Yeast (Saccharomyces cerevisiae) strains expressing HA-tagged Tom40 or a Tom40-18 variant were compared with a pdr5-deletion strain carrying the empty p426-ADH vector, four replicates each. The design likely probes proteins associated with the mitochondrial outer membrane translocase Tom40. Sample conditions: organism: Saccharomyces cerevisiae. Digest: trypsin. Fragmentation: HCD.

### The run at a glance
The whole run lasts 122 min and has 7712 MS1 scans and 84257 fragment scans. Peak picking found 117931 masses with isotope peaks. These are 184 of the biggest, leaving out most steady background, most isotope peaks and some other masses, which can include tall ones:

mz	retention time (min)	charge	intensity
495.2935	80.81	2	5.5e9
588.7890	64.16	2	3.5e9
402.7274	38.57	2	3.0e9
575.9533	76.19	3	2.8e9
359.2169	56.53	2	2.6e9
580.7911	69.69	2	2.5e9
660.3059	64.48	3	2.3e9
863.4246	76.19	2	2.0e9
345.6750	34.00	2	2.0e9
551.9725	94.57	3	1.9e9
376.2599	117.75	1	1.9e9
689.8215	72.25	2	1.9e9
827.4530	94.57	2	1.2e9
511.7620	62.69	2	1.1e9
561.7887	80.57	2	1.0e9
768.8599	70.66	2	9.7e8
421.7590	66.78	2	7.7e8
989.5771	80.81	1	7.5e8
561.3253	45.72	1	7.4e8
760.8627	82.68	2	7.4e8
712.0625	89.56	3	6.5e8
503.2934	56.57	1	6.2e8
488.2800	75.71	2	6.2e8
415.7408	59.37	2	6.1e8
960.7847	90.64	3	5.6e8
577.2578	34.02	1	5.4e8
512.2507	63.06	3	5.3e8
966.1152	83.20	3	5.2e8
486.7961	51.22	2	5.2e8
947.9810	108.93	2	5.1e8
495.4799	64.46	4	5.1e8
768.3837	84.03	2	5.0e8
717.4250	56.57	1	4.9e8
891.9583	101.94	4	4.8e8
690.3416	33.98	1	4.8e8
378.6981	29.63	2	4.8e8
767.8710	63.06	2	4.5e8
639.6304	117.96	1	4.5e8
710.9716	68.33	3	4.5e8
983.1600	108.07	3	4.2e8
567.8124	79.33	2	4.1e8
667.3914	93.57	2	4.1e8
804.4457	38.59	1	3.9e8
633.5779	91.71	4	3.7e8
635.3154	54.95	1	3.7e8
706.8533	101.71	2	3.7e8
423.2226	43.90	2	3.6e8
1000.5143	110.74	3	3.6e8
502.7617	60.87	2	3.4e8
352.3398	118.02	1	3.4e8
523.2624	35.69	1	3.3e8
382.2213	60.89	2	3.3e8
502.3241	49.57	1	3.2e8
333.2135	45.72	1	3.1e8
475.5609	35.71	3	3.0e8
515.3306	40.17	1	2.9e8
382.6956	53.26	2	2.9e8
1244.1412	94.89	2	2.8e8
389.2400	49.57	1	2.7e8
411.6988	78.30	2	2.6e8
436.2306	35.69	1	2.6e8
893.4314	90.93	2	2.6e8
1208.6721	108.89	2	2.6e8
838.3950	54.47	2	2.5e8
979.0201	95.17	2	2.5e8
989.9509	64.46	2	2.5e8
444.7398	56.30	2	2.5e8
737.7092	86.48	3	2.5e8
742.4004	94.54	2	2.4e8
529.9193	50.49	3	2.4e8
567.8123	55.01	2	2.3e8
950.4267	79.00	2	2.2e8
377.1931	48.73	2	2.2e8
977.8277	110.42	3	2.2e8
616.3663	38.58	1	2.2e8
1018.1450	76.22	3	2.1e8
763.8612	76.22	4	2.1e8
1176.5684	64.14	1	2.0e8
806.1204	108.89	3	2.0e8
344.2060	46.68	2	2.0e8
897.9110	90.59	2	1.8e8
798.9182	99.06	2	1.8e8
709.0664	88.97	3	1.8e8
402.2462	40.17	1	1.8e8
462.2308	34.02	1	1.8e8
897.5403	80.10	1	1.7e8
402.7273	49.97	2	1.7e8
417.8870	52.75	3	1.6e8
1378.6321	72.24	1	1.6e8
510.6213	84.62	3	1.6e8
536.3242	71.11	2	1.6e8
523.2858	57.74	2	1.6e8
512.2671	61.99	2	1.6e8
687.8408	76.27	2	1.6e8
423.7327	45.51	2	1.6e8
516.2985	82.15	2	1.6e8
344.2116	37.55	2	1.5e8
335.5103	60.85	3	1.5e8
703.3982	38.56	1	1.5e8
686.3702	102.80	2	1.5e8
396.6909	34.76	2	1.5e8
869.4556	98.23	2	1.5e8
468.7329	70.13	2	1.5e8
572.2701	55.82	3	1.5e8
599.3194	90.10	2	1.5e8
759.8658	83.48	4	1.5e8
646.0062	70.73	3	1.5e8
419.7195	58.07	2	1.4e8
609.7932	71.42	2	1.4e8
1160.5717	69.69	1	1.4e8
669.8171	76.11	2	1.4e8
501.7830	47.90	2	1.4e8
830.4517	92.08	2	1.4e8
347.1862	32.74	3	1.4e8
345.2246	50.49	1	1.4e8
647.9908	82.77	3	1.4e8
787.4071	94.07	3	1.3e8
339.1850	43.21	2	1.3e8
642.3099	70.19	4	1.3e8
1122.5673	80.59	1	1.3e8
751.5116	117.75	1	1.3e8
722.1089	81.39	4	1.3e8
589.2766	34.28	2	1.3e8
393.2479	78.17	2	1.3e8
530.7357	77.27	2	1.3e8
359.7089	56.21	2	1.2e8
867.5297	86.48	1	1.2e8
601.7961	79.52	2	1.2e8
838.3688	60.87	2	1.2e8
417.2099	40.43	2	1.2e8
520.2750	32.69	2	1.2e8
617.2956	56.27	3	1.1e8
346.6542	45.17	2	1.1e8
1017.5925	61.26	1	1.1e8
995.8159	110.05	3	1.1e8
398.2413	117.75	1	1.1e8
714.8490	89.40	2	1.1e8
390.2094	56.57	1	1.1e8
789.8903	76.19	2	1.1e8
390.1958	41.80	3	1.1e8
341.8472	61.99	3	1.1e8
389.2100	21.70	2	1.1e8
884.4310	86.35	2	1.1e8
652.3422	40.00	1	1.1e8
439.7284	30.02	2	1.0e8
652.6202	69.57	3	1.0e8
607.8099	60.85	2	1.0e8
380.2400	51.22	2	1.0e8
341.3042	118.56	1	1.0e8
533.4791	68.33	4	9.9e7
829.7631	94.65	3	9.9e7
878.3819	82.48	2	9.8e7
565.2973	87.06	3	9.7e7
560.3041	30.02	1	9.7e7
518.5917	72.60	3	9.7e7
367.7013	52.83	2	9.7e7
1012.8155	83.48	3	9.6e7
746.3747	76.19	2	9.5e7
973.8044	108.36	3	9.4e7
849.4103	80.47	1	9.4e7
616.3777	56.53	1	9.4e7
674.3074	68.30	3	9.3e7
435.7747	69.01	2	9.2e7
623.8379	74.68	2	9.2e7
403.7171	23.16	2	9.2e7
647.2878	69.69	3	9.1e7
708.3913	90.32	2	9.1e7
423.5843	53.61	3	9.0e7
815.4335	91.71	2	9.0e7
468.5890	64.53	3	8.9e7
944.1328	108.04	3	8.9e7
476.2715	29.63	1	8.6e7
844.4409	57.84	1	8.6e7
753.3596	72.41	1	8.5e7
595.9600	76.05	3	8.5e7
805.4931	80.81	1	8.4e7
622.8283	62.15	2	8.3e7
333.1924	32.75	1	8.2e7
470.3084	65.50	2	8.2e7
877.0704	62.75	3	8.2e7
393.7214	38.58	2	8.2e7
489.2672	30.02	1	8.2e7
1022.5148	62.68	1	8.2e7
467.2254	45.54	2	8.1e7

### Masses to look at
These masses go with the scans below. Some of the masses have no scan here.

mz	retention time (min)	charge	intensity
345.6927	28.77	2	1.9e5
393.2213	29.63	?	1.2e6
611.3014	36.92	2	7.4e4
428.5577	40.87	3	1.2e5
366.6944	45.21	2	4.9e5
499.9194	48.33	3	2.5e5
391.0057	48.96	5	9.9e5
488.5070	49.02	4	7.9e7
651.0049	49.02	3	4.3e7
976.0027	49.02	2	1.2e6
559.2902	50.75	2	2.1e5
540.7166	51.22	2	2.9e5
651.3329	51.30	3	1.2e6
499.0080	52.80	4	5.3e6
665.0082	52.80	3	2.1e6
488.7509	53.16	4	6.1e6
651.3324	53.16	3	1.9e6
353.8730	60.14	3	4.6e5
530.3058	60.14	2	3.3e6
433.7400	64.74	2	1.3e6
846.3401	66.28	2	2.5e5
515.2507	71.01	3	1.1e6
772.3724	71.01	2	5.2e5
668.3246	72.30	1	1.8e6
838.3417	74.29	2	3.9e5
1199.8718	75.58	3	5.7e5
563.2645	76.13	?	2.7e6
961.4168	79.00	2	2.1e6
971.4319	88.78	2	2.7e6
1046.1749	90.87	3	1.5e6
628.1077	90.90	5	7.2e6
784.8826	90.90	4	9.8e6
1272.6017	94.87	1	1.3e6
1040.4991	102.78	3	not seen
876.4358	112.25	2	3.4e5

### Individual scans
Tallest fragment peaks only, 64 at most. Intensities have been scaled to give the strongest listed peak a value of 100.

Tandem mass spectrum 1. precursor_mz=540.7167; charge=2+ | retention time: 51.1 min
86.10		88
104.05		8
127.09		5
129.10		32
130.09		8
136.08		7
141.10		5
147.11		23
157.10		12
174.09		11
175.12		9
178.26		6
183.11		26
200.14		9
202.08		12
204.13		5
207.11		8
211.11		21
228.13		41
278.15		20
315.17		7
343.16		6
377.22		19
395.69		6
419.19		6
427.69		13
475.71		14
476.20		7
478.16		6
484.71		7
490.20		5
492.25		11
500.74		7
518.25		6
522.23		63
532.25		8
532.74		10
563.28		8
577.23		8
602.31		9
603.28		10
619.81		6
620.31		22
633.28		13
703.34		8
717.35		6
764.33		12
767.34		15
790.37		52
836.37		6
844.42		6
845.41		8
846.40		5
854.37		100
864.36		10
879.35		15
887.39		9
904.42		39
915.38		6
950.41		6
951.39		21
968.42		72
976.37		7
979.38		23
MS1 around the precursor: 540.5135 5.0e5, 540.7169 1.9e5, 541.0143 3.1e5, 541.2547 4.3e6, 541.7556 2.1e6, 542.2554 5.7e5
Proposed sequence: NSDMDVEDR
ID confidence: fairly high
Assignments:
ion	m/z
y1+	175.12
y3+	419.19
y4+	518.25
y5+	633.28
y6+	764.33
y7+	879.35
b2+	202.08
a2+	174.09
M immonium	104.05
Apparently also in the isolation window: INSM(+15.99)QDVMK (2+, m/z 541.25): y1+ 147.11, b2+ 228.13, y2+ 278.15, b3+ 315.17, y3+ 377.22, y4+ 492.25, y5+ 620.31, y6+ 767.34, y7+ 854.37, y8+ 968.42

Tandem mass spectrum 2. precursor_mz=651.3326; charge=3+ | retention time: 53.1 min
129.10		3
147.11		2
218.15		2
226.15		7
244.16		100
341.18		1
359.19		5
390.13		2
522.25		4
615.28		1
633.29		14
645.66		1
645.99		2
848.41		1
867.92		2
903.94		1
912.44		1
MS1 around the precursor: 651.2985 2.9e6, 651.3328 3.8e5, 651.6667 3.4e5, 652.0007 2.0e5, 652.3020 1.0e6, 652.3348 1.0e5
Proposed sequence: KQEQDQIRN(+0.98)EHIVDAK
ID confidence: low
Other contenders: KQEQDQ(+0.98)IRNEHIVDAK (very low); KQEQ(+0.98)DQIRNEHIVDAK (very low)
These differ only in where the modification sits.
Assignments (best match):
ion	m/z
y1+	147.11
y2+	218.15
y14++	848.41
y15++	912.44
b14++	867.92
y1-H2O+	129.10
y15-NH3++	903.94
precursor-NH3+++	645.66
precursor-NH3+++ M+1	645.99

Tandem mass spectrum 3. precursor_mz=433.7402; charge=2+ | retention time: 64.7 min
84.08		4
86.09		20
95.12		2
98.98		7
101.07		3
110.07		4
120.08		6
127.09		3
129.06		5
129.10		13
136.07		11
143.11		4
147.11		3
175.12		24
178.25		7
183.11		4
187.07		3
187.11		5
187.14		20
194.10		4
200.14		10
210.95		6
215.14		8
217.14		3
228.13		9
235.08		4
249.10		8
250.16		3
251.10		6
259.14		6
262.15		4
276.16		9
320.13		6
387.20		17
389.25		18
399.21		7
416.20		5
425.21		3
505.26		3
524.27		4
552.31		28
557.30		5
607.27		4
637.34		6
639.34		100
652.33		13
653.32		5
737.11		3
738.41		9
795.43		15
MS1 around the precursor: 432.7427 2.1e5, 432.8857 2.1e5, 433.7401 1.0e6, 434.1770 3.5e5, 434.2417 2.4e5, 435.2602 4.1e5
Proposed sequence: AGVSYLTR
ID confidence: high
Assignments:
ion	m/z
y1+	175.12
y2+	276.16
y3+	389.25
y4+	552.31
y5+	639.34
y6+	738.41
y7+	795.43
b2+	129.06
b3+	228.13
y2-NH3+	259.14
a2+	101.07
a3+	200.14
int(VS)	187.11
int(LT-CO)	187.14
int(LT)	215.14
int(SY)	251.10
L/I immonium	86.09
Y immonium	136.07

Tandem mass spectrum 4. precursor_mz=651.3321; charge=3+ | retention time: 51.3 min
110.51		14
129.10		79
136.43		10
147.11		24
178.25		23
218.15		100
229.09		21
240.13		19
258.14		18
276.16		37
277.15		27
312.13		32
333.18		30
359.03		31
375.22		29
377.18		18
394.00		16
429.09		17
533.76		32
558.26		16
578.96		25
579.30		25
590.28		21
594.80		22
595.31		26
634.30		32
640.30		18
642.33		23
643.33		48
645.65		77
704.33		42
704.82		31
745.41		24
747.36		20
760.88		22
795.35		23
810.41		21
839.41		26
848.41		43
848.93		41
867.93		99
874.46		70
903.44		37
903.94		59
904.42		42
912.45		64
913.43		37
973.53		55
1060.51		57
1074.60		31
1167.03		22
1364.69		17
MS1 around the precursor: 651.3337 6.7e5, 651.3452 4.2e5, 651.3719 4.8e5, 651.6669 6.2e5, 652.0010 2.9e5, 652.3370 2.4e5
Proposed sequence: KQEQDQIRN(+0.98)EHIVDAK
ID confidence: medium
Other contenders: KQEQDQ(+0.98)IRNEHIVDAK (very low); KQEQ(+0.98)DQIRNEHIVDAK (very low)
These differ only in where the modification sits.
Assignments (best match):
ion	m/z
y1+	147.11
y2+	218.15
y3+	333.18
y14++	848.41
y15++	912.45
b11++	704.33
b12++	760.88
b13++	810.41
b14++	867.93
b15++	903.44
y1-H2O+	129.10
y14-H2O++	839.41
y15-NH3++	903.94
b2-NH3+	240.13
precursor-NH3+++	645.65

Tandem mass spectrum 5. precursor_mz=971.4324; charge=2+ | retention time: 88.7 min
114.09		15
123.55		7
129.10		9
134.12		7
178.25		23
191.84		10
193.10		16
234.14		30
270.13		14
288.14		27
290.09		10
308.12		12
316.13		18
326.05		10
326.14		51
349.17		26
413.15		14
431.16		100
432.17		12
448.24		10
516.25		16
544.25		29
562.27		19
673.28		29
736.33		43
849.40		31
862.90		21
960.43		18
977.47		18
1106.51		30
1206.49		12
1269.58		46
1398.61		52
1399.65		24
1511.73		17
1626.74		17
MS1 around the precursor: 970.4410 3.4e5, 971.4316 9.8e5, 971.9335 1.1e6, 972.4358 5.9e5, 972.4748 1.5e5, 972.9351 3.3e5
Proposed sequence: [+42.0106]-VC[+71.0371]DIEYEQLC[+71.0371]NVDSK
ID confidence: very low
Assignments:
ion	m/z
y2+	234.14
y3+	349.17
y4+	448.24
y5+	562.27
y6+	736.33
y7+	849.40
y8+	977.47
y9+	1106.51
y10+	1269.58
y11+	1398.61
y12+	1511.73
y13+	1626.74
b2+	316.13
b3+	431.16
b4+	544.25
b5+	673.28
y1-H2O+	129.10
y8-NH3+	960.43
b3-H2O+	413.15
a1+	114.09
a2+	288.14

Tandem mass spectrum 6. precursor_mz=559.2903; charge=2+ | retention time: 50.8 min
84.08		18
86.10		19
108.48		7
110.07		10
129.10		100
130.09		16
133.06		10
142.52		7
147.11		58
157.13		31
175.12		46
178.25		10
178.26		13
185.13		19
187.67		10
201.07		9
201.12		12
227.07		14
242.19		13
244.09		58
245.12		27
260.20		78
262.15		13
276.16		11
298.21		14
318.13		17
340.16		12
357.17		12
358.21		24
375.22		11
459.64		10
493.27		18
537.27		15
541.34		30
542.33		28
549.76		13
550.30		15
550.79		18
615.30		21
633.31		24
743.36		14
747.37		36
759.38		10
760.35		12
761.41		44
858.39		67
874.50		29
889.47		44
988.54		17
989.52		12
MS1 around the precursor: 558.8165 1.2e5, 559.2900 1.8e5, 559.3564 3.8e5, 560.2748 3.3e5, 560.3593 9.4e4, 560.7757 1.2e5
Proposed sequence: DQIKEEDLK
ID confidence: high
Assignments:
ion	m/z
y1+	147.11
y2+	260.20
y3+	375.22
y5+	633.31
y6+	761.41
y7+	874.50
b2+	244.09
b3+	357.17
b6+	743.36
b7+	858.39
y1-H2O+	129.10
y1-NH3+	130.09
y2-H2O+	242.19
y5-H2O+	615.30
y8-NH3++	493.27
b2-NH3+	227.07
b3-NH3+	340.16
K-NH3 immonium	84.08
L/I immonium	86.10

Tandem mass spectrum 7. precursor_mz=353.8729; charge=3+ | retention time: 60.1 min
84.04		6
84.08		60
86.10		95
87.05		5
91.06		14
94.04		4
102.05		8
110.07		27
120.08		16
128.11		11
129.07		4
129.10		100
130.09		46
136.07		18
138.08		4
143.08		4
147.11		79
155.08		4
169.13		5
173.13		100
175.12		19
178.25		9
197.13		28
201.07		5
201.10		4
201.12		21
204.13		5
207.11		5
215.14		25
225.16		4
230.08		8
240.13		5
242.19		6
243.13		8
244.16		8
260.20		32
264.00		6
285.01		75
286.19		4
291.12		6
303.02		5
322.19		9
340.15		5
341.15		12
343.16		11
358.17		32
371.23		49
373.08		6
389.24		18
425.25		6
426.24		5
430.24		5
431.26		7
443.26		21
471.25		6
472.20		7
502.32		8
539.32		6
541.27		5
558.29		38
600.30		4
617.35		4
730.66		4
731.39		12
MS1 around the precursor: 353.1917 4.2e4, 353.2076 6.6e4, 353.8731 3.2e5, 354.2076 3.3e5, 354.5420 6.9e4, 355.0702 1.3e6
Proposed sequence: SIKNDIEIK
ID confidence: high
Assignments:
ion	m/z
y1+	147.11
y2+	260.20
y3+	389.24
y4+	502.32
y5+	617.35
y6+	731.39
y7++	430.24
b2+	201.12
b4+	443.26
b5+	558.29
y1-H2O+	129.10
y1-NH3+	130.09
y2-H2O+	242.19
y3-H2O+	371.23
b4-H2O+	425.25
a2+	173.13
int(IE-CO)	215.14
int(ND)	230.08
int(IE)	243.13
int(NDI)	343.16
int(KND)	358.17
int(IKND)	471.25
int(NDIE)	472.20
E-H2O immonium	84.04
K-NH3 immonium	84.08
L/I immonium	86.10
N immonium	87.05
E immonium	102.05

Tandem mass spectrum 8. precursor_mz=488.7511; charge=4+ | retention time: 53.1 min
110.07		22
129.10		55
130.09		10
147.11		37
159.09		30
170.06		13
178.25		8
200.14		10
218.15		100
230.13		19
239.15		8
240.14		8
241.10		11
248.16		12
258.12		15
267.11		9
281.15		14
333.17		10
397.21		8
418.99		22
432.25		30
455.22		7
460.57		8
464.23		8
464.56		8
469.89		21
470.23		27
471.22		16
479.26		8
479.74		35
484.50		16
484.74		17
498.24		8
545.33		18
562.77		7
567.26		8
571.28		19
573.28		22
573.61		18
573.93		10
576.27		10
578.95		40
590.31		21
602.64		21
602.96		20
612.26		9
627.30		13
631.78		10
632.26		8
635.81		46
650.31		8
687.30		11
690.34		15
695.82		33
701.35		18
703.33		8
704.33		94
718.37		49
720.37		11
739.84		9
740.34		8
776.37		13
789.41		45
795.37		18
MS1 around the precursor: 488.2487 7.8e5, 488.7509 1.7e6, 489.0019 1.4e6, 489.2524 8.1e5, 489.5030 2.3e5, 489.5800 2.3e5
Proposed sequence: KQEQDQIRN(+0.98)EHIVDAK
ID confidence: medium
Other contenders: KQEQ(+0.98)DQIRNEHIVDAK (very low); KQEQDQ(+0.98)IRNEHIVDAK (very low)
These differ only in where the modification sits.
Assignments (best match):
ion	m/z
y1+	147.11
y2+	218.15
y3+	333.17
y4+	432.25
y5+	545.33
b9++	571.28
b10++	635.81
b11++	704.33
b11+++	469.89
b14+++	578.95
b15+++	602.64
y1-H2O+	129.10
y1-NH3+	130.09
y2-H2O+	200.14
y7-H2O++	397.21
y8-NH3++	455.22
b2-H2O+	239.15
b2-NH3+	240.14
b5-NH3+	612.26
b6-NH3+	740.34
b9-NH3++	562.77
b10-NH3++	627.30
b11-NH3++	695.82
precursor-NH3++++	484.50
H immonium	110.07
b11+++ M+1	470.23

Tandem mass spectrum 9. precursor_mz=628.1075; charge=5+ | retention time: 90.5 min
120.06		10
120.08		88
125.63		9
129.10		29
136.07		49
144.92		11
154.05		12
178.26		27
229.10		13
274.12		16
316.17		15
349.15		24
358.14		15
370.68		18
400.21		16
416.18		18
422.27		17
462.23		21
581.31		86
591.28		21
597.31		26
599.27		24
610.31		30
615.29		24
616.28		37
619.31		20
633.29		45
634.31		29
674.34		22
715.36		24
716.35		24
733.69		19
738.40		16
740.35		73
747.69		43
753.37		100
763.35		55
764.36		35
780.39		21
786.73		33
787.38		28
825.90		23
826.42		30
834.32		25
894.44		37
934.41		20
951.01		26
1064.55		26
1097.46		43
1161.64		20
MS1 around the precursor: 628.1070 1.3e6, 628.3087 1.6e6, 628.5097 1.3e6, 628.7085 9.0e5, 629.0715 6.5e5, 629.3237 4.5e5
Proposed sequence: QGYLGNFVNNEIHYYYPPVKPQGC[+71.0371]HK
ID confidence: fairly high
Assignments:
ion	m/z
y6+	740.35
y6++	370.68
y9+	1064.55
y10+	1161.64
y10++	581.31
y13++	825.90
y14++	894.44
y15+++	634.31
y17+++	715.36
y18+++	753.37
b3+	349.15
b4+	462.23
b6+	633.29
y1-H2O+	129.10
b6-H2O+	615.29
b6-NH3+	616.28
b7-NH3+	763.35
int(NNE)	358.14
F immonium	120.08
Y immonium	136.07

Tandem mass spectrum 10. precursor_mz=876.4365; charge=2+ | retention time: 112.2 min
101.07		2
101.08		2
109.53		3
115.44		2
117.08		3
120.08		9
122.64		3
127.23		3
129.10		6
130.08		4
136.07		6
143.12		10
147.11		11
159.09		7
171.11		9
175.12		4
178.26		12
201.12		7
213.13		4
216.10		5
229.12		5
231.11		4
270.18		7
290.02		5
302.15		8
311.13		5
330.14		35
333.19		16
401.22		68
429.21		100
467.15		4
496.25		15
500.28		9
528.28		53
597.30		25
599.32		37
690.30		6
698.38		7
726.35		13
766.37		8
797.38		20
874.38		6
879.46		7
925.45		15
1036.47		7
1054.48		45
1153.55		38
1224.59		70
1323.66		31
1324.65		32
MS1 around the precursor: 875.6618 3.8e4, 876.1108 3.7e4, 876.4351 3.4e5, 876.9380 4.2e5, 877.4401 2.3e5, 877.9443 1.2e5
Proposed sequence: (-17.03)-QFAVVAVEQAETYWK
ID confidence: high
Assignments:
ion	m/z
y1+	147.11
y2+	333.19
y3+	496.25
y4+	597.30
y5+	726.35
y6+	797.38
y7+	925.45
y8+	1054.48
y9+	1153.55
y10+	1224.59
y11+	1323.66
b3+	330.14
b4+	429.21
b5+	528.28
b6+	599.32
b7+	698.38
y1-H2O+	129.10
y1-NH3+	130.08
y8-H2O+	1036.47
a2+	231.11
a3+	302.15
a4+	401.22
a5+	500.28
int(AV-CO)	143.12
int(AV)	171.11
int(VE-CO)	201.12
int(VE)	229.12
int(AVV)	270.18
Q immonium	101.07
F immonium	120.08
Y immonium	136.07
W immonium	159.09
y11+ M+1	1324.65

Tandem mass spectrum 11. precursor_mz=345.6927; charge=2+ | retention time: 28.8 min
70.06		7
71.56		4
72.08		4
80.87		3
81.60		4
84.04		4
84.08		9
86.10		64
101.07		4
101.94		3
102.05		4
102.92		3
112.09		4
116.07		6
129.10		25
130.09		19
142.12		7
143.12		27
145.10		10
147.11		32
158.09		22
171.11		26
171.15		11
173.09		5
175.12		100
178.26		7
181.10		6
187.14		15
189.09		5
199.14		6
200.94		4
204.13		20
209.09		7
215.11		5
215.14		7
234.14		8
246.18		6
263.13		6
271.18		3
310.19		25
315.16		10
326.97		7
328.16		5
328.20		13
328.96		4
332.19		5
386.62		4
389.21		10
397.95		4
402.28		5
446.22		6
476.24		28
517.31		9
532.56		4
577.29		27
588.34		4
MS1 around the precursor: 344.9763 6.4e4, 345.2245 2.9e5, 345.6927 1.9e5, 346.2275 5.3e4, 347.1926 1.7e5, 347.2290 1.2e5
Proposed sequence: ITSGQGK
ID confidence: high
Assignments:
ion	m/z
y1+	147.11
y2+	204.13
y3+	332.19
y4+	389.21
y5+	476.24
y6+	577.29
b2+	215.14
y1-H2O+	129.10
y1-NH3+	130.09
y3-NH3+	315.16
a2+	187.14
Q-NH3 immonium	84.04
K-NH3 immonium	84.08
L/I immonium	86.10
Q immonium	101.07

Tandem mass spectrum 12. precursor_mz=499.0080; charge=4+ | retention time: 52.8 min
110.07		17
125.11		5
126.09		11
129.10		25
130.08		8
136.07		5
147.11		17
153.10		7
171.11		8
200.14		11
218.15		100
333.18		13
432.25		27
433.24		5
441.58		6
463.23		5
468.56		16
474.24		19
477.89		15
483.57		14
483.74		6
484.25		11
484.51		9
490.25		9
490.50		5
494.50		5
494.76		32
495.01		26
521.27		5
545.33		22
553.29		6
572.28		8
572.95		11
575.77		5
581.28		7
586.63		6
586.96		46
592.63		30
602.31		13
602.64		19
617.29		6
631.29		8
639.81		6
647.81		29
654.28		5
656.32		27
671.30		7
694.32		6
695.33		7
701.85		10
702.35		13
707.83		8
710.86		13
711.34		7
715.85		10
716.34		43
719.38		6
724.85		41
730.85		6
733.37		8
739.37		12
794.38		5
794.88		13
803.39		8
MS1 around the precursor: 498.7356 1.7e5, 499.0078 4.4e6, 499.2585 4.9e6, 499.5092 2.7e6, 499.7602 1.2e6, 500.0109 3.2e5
Proposed sequence: (+42.01)-KQEQDQIRNEHIVDAK
ID confidence: fairly high
Assignments:
ion	m/z
y1+	147.11
y2+	218.15
y3+	333.18
y4+	432.25
y5+	545.33
y11+++	441.58
y12++	719.38
b1+	171.11
b5+	671.30
b10++	656.32
b11++	724.85
b11+++	483.57
b12+++	521.27
b14+++	592.63
y1-H2O+	129.10
y1-NH3+	130.08
y2-H2O+	200.14
y12-NH3++	710.86
b5-NH3+	654.28
b10-NH3++	647.81
b11-H2O++	715.85
b11-NH3++	716.34
precursor-H2O++++	494.50
precursor-NH3++++	494.76
H immonium	110.07
precursor-NH3++++ M+1	495.01

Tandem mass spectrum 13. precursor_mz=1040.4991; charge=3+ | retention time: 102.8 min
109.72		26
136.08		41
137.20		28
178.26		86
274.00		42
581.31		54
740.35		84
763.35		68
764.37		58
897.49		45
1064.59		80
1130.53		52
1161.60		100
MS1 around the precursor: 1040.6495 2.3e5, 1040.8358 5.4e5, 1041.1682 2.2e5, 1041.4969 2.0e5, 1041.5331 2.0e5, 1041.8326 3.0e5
Proposed sequence: [-17.0265]-QGYLGNFVNNEIHYYYPPVKPQGC[+71.0371]HK
ID confidence: low
Assignments:
ion	m/z
y6+	740.35
y9+	1064.59
y10+	1161.60
y10++	581.31
b7+	763.35
Y immonium	136.08

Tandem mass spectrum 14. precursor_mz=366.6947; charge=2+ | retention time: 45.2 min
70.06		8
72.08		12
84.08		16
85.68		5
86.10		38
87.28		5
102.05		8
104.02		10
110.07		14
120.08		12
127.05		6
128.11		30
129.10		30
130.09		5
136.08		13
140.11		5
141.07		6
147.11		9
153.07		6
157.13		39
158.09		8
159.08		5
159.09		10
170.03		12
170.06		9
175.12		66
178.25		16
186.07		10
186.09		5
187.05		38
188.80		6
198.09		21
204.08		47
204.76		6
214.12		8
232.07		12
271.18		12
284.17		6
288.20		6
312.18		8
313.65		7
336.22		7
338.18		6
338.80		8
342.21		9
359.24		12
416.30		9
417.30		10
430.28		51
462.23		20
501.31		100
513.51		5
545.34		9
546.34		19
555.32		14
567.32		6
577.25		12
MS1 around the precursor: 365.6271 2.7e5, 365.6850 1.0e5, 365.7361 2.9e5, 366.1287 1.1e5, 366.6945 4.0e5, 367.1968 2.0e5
Proposed sequence: GC[+71.0371]AAALR
ID confidence: fairly high
Assignments:
ion	m/z
y1+	175.12
y2+	288.20
y3+	359.24
y4+	430.28
y5+	501.31
y6++	338.18
b2+	232.07
y1-NH3+	158.09
y2-NH3+	271.18
y3-NH3+	342.21
a2+	204.08
int(AAA)	214.12
L/I immonium	86.10

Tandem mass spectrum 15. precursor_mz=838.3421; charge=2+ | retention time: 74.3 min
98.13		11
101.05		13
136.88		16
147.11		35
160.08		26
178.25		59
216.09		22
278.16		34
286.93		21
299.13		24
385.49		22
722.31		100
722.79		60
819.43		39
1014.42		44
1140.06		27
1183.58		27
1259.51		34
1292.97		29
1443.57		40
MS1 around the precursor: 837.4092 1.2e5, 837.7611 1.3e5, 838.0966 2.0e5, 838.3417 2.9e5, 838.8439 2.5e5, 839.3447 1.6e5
Proposed sequence: MTPSNMDDNTSGFMK
ID confidence: fairly high
Assignments:
ion	m/z
y1+	147.11
y2+	278.16
y9+	1014.42
y11+	1259.51
y13+	1443.57
y13++	722.31

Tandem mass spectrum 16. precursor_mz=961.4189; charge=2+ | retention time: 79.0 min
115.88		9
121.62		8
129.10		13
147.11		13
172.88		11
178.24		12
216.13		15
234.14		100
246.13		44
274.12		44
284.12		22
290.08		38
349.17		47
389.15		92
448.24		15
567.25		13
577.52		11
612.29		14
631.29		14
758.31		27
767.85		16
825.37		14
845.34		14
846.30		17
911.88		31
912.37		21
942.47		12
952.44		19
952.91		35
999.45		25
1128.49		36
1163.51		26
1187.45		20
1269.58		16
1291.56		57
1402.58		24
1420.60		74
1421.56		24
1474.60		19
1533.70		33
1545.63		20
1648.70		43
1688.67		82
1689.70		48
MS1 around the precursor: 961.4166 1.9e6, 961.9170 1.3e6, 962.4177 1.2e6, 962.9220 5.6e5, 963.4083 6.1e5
Proposed sequence: none found

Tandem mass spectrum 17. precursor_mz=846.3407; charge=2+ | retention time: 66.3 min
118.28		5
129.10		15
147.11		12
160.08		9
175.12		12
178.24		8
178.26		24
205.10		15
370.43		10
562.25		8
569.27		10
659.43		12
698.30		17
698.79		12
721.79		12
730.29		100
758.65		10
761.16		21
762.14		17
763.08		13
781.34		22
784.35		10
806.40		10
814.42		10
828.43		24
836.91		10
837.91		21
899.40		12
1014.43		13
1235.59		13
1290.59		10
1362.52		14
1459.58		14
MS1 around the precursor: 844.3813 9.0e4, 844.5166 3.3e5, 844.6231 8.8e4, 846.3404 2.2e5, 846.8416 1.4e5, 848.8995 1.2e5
Against scan 15, the neutral mass is about 16.00 Da heavier. Recurring here: scan 15's y1+ and y9+. Shifted by that mass, divided by the ion's charge: scan 15's y13+ to 1459.58, y13++ to 730.29.
Proposed sequence: MTPSNM(+15.99)DDNTSGFMK
ID confidence: high
Assignments:
ion	m/z
y1+	147.11
y5+	569.27
y7+	784.35
y8+	899.40
y9+	1014.43
y12+	1362.52
y13+	1459.58
y13++	730.29
y1-H2O+	129.10
y13-CH4SO++	698.30
y13-NH3++	721.79
a2+	205.10

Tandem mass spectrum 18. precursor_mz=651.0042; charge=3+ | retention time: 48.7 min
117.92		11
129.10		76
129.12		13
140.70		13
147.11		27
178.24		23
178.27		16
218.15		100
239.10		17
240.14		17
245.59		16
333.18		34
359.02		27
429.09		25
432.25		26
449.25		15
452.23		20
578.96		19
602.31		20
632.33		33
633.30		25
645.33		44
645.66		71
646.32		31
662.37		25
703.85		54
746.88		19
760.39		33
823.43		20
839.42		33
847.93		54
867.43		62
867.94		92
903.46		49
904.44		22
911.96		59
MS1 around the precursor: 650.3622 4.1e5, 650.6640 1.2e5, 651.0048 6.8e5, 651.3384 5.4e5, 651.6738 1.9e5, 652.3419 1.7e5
Compared with scan 12, the neutral mass is about 42.01 Da lighter. Shared peaks include that scan's y1+, y2+, y3+ and y4+. Moved by the same mass, divided by the ion's charge: scan 12's b11++ to 703.85.
Proposed sequence: KQEQDQIRNEHIVDAK
ID confidence: fairly high
Assignments:
ion	m/z
y1+	147.11
y2+	218.15
y3+	333.18
y4+	432.25
y14++	847.93
y15++	911.96
b11++	703.85
b12++	760.39
b14++	867.43
y1-H2O+	129.10
y14-NH3++	839.42
y15-NH3++	903.46
precursor-NH3+++	645.33
precursor-NH3+++ M+1	645.66
b14++ M+1	867.94

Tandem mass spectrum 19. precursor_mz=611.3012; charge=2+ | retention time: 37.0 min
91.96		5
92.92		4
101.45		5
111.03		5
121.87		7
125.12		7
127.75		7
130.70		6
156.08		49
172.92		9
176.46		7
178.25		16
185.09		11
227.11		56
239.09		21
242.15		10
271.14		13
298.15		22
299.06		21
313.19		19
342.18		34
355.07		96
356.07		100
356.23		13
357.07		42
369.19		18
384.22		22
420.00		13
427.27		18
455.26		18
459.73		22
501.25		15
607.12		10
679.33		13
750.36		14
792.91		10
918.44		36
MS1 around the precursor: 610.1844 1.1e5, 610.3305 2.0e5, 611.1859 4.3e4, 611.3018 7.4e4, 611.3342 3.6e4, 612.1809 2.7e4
Proposed sequence: TTTPAATSEQSK
ID confidence: medium
Assignments:
ion	m/z
y6+	679.33
y7+	750.36
y9+	918.44
y9++	459.73
y10-H2O++	501.25
b2-H2O+	185.09

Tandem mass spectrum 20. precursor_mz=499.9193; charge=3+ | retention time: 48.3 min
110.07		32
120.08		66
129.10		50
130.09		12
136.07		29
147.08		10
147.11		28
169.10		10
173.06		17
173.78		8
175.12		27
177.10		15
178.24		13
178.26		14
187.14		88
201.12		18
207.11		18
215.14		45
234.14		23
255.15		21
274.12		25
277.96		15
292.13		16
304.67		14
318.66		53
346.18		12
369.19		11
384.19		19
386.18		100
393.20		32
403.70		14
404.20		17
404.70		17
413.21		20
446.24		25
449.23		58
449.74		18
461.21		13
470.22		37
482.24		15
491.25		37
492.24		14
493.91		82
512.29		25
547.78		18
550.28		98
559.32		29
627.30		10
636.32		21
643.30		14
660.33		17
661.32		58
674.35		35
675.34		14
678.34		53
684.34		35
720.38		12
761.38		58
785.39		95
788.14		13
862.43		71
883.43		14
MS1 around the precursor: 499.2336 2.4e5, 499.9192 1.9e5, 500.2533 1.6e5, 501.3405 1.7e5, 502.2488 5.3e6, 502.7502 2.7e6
Proposed sequence: RNDIHTSDLSSPR
ID confidence: high
Assignments:
ion	m/z
y1+	175.12
y4+	446.24
y5+	559.32
y6+	674.35
y7+	761.38
y8+	862.43
b3+	386.18
b5+	636.32
b5++	318.66
b6++	369.19
b8++	470.22
y2-NH3+	255.15
y10-H2O++	547.78
b4-NH3+	482.24
b7-H2O++	403.70
b8-H2O++	461.21
precursor-H2O+++	493.91
H immonium	110.07

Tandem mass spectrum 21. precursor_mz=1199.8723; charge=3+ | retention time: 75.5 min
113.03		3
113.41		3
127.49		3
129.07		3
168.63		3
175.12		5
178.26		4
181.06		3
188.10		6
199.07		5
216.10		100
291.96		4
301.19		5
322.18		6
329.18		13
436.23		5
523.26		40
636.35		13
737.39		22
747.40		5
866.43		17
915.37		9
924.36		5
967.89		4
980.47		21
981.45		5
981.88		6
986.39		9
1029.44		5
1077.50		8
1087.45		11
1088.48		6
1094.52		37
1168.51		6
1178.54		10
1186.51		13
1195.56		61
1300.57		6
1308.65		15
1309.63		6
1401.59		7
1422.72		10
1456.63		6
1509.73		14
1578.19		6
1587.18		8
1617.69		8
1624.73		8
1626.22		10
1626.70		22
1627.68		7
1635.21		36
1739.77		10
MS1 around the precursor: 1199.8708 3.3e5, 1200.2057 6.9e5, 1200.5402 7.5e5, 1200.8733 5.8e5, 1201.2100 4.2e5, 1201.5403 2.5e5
Proposed sequence: TNLPSSSSC[+71.0371]ASHATVNTEDDSNLTNNETISNFR
ID confidence: fairly high
Assignments:
ion	m/z
y1+	175.12
y2+	322.18
y3+	436.23
y4+	523.26
y5+	636.35
y6+	737.39
y7+	866.43
y8+	980.47
y9+	1094.52
y10+	1195.56
y11+	1308.65
y13+	1509.73
y14+	1624.73
y15+	1739.77
y30++	1635.21
b2+	216.10
b3+	329.18
b21++	1088.48
y9-NH3+	1077.50
y10-NH3+	1178.54
y29-NH3++	1578.19
y30-H2O++	1626.22
y30-NH3++	1626.70
b2-NH3+	199.07
b25-H2O++	1300.57
a2+	188.10
a3+	301.19

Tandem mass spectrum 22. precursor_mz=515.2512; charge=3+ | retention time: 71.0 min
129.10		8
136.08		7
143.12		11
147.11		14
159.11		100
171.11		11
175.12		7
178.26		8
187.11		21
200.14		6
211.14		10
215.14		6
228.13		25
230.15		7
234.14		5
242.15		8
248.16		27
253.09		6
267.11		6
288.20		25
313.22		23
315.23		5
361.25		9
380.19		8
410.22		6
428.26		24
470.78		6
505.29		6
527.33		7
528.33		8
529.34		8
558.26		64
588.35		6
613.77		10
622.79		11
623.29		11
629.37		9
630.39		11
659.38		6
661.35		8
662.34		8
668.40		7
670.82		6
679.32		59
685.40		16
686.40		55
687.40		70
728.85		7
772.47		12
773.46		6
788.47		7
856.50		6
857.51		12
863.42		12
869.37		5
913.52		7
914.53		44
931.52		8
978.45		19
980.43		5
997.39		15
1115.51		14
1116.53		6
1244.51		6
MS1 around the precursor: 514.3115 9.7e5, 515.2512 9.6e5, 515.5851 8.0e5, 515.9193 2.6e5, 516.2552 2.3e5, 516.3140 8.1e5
Proposed sequence: SVIEHDSDNWITK
ID confidence: high
Assignments:
ion	m/z
y1+	147.11
y2+	248.16
y3+	361.25
y7+	863.42
y8+	978.45
y9+	1115.51
y9++	558.26
y10++	622.79
y11++	679.32
y12++	728.85
b2+	187.11
y1-H2O+	129.10
y2-H2O+	230.15
y6-NH3++	380.19
y10-H2O++	613.77
a2+	159.11
y10++ M+1	623.29

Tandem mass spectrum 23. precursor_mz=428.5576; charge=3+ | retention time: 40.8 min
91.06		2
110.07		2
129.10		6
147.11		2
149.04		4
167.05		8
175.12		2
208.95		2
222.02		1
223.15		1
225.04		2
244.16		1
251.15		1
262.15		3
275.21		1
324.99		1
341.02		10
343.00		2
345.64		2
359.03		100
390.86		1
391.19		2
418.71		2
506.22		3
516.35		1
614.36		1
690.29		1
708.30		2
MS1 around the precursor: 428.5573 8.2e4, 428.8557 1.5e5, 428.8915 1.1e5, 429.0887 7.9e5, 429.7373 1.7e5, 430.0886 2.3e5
Proposed sequence: IHDDESALQKK
ID confidence: fairly high
Assignments:
ion	m/z
y1+	147.11
y2+	275.21
y4+	516.35
y10+++	390.86
b2+	251.15
y1-H2O+	129.10
a2+	223.15
H immonium	110.07

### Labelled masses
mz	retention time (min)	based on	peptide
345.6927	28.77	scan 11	ITSGQGK
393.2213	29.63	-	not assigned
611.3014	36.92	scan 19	TTTPAATSEQSK (uncertain)
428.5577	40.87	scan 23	IHDDESALQKK
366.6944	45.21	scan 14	GC[+71.0371]AAALR
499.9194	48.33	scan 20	RNDIHTSDLSSPR
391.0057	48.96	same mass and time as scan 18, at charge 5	KQEQDQIRNEHIVDAK
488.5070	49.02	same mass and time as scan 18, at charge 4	KQEQDQIRNEHIVDAK
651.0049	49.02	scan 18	KQEQDQIRNEHIVDAK
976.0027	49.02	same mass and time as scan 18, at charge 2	KQEQDQIRNEHIVDAK
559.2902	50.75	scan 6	DQIKEEDLK
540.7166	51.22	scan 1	NSDMDVEDR
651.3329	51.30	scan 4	KQEQDQIRN(+0.98)EHIVDAK (site uncertain)
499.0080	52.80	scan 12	(+42.01)-KQEQDQIRNEHIVDAK
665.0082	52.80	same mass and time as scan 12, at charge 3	(+42.01)-KQEQDQIRNEHIVDAK
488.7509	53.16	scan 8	KQEQDQIRN(+0.98)EHIVDAK (site uncertain)
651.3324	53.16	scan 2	KQEQDQIRN(+0.98)EHIVDAK (uncertain)
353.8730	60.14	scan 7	SIKNDIEIK
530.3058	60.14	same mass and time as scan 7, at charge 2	SIKNDIEIK
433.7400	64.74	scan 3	AGVSYLTR
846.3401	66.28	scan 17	MTPSNM(+15.99)DDNTSGFMK
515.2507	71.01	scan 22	SVIEHDSDNWITK
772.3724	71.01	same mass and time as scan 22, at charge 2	SVIEHDSDNWITK
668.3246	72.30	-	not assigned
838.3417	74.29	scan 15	MTPSNMDDNTSGFMK
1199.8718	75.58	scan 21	TNLPSSSSC[+71.0371]ASHATVNTEDDSNLTNNETISNFR
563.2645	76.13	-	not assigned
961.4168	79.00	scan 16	not assigned
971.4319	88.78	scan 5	[+42.0106]-VC[+71.0371]DIEYEQLC[+71.0371]NVDSK (only a guess)
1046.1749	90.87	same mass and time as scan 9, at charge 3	QGYLGNFVNNEIHYYYPPVKPQGC[+71.0371]HK
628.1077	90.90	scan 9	QGYLGNFVNNEIHYYYPPVKPQGC[+71.0371]HK
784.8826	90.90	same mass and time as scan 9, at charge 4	QGYLGNFVNNEIHYYYPPVKPQGC[+71.0371]HK
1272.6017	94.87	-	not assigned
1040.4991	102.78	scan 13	[-17.0265]-QGYLGNFVNNEIHYYYPPVKPQGC[+71.0371]HK (uncertain)
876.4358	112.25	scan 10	(-17.03)-QFAVVAVEQAETYWK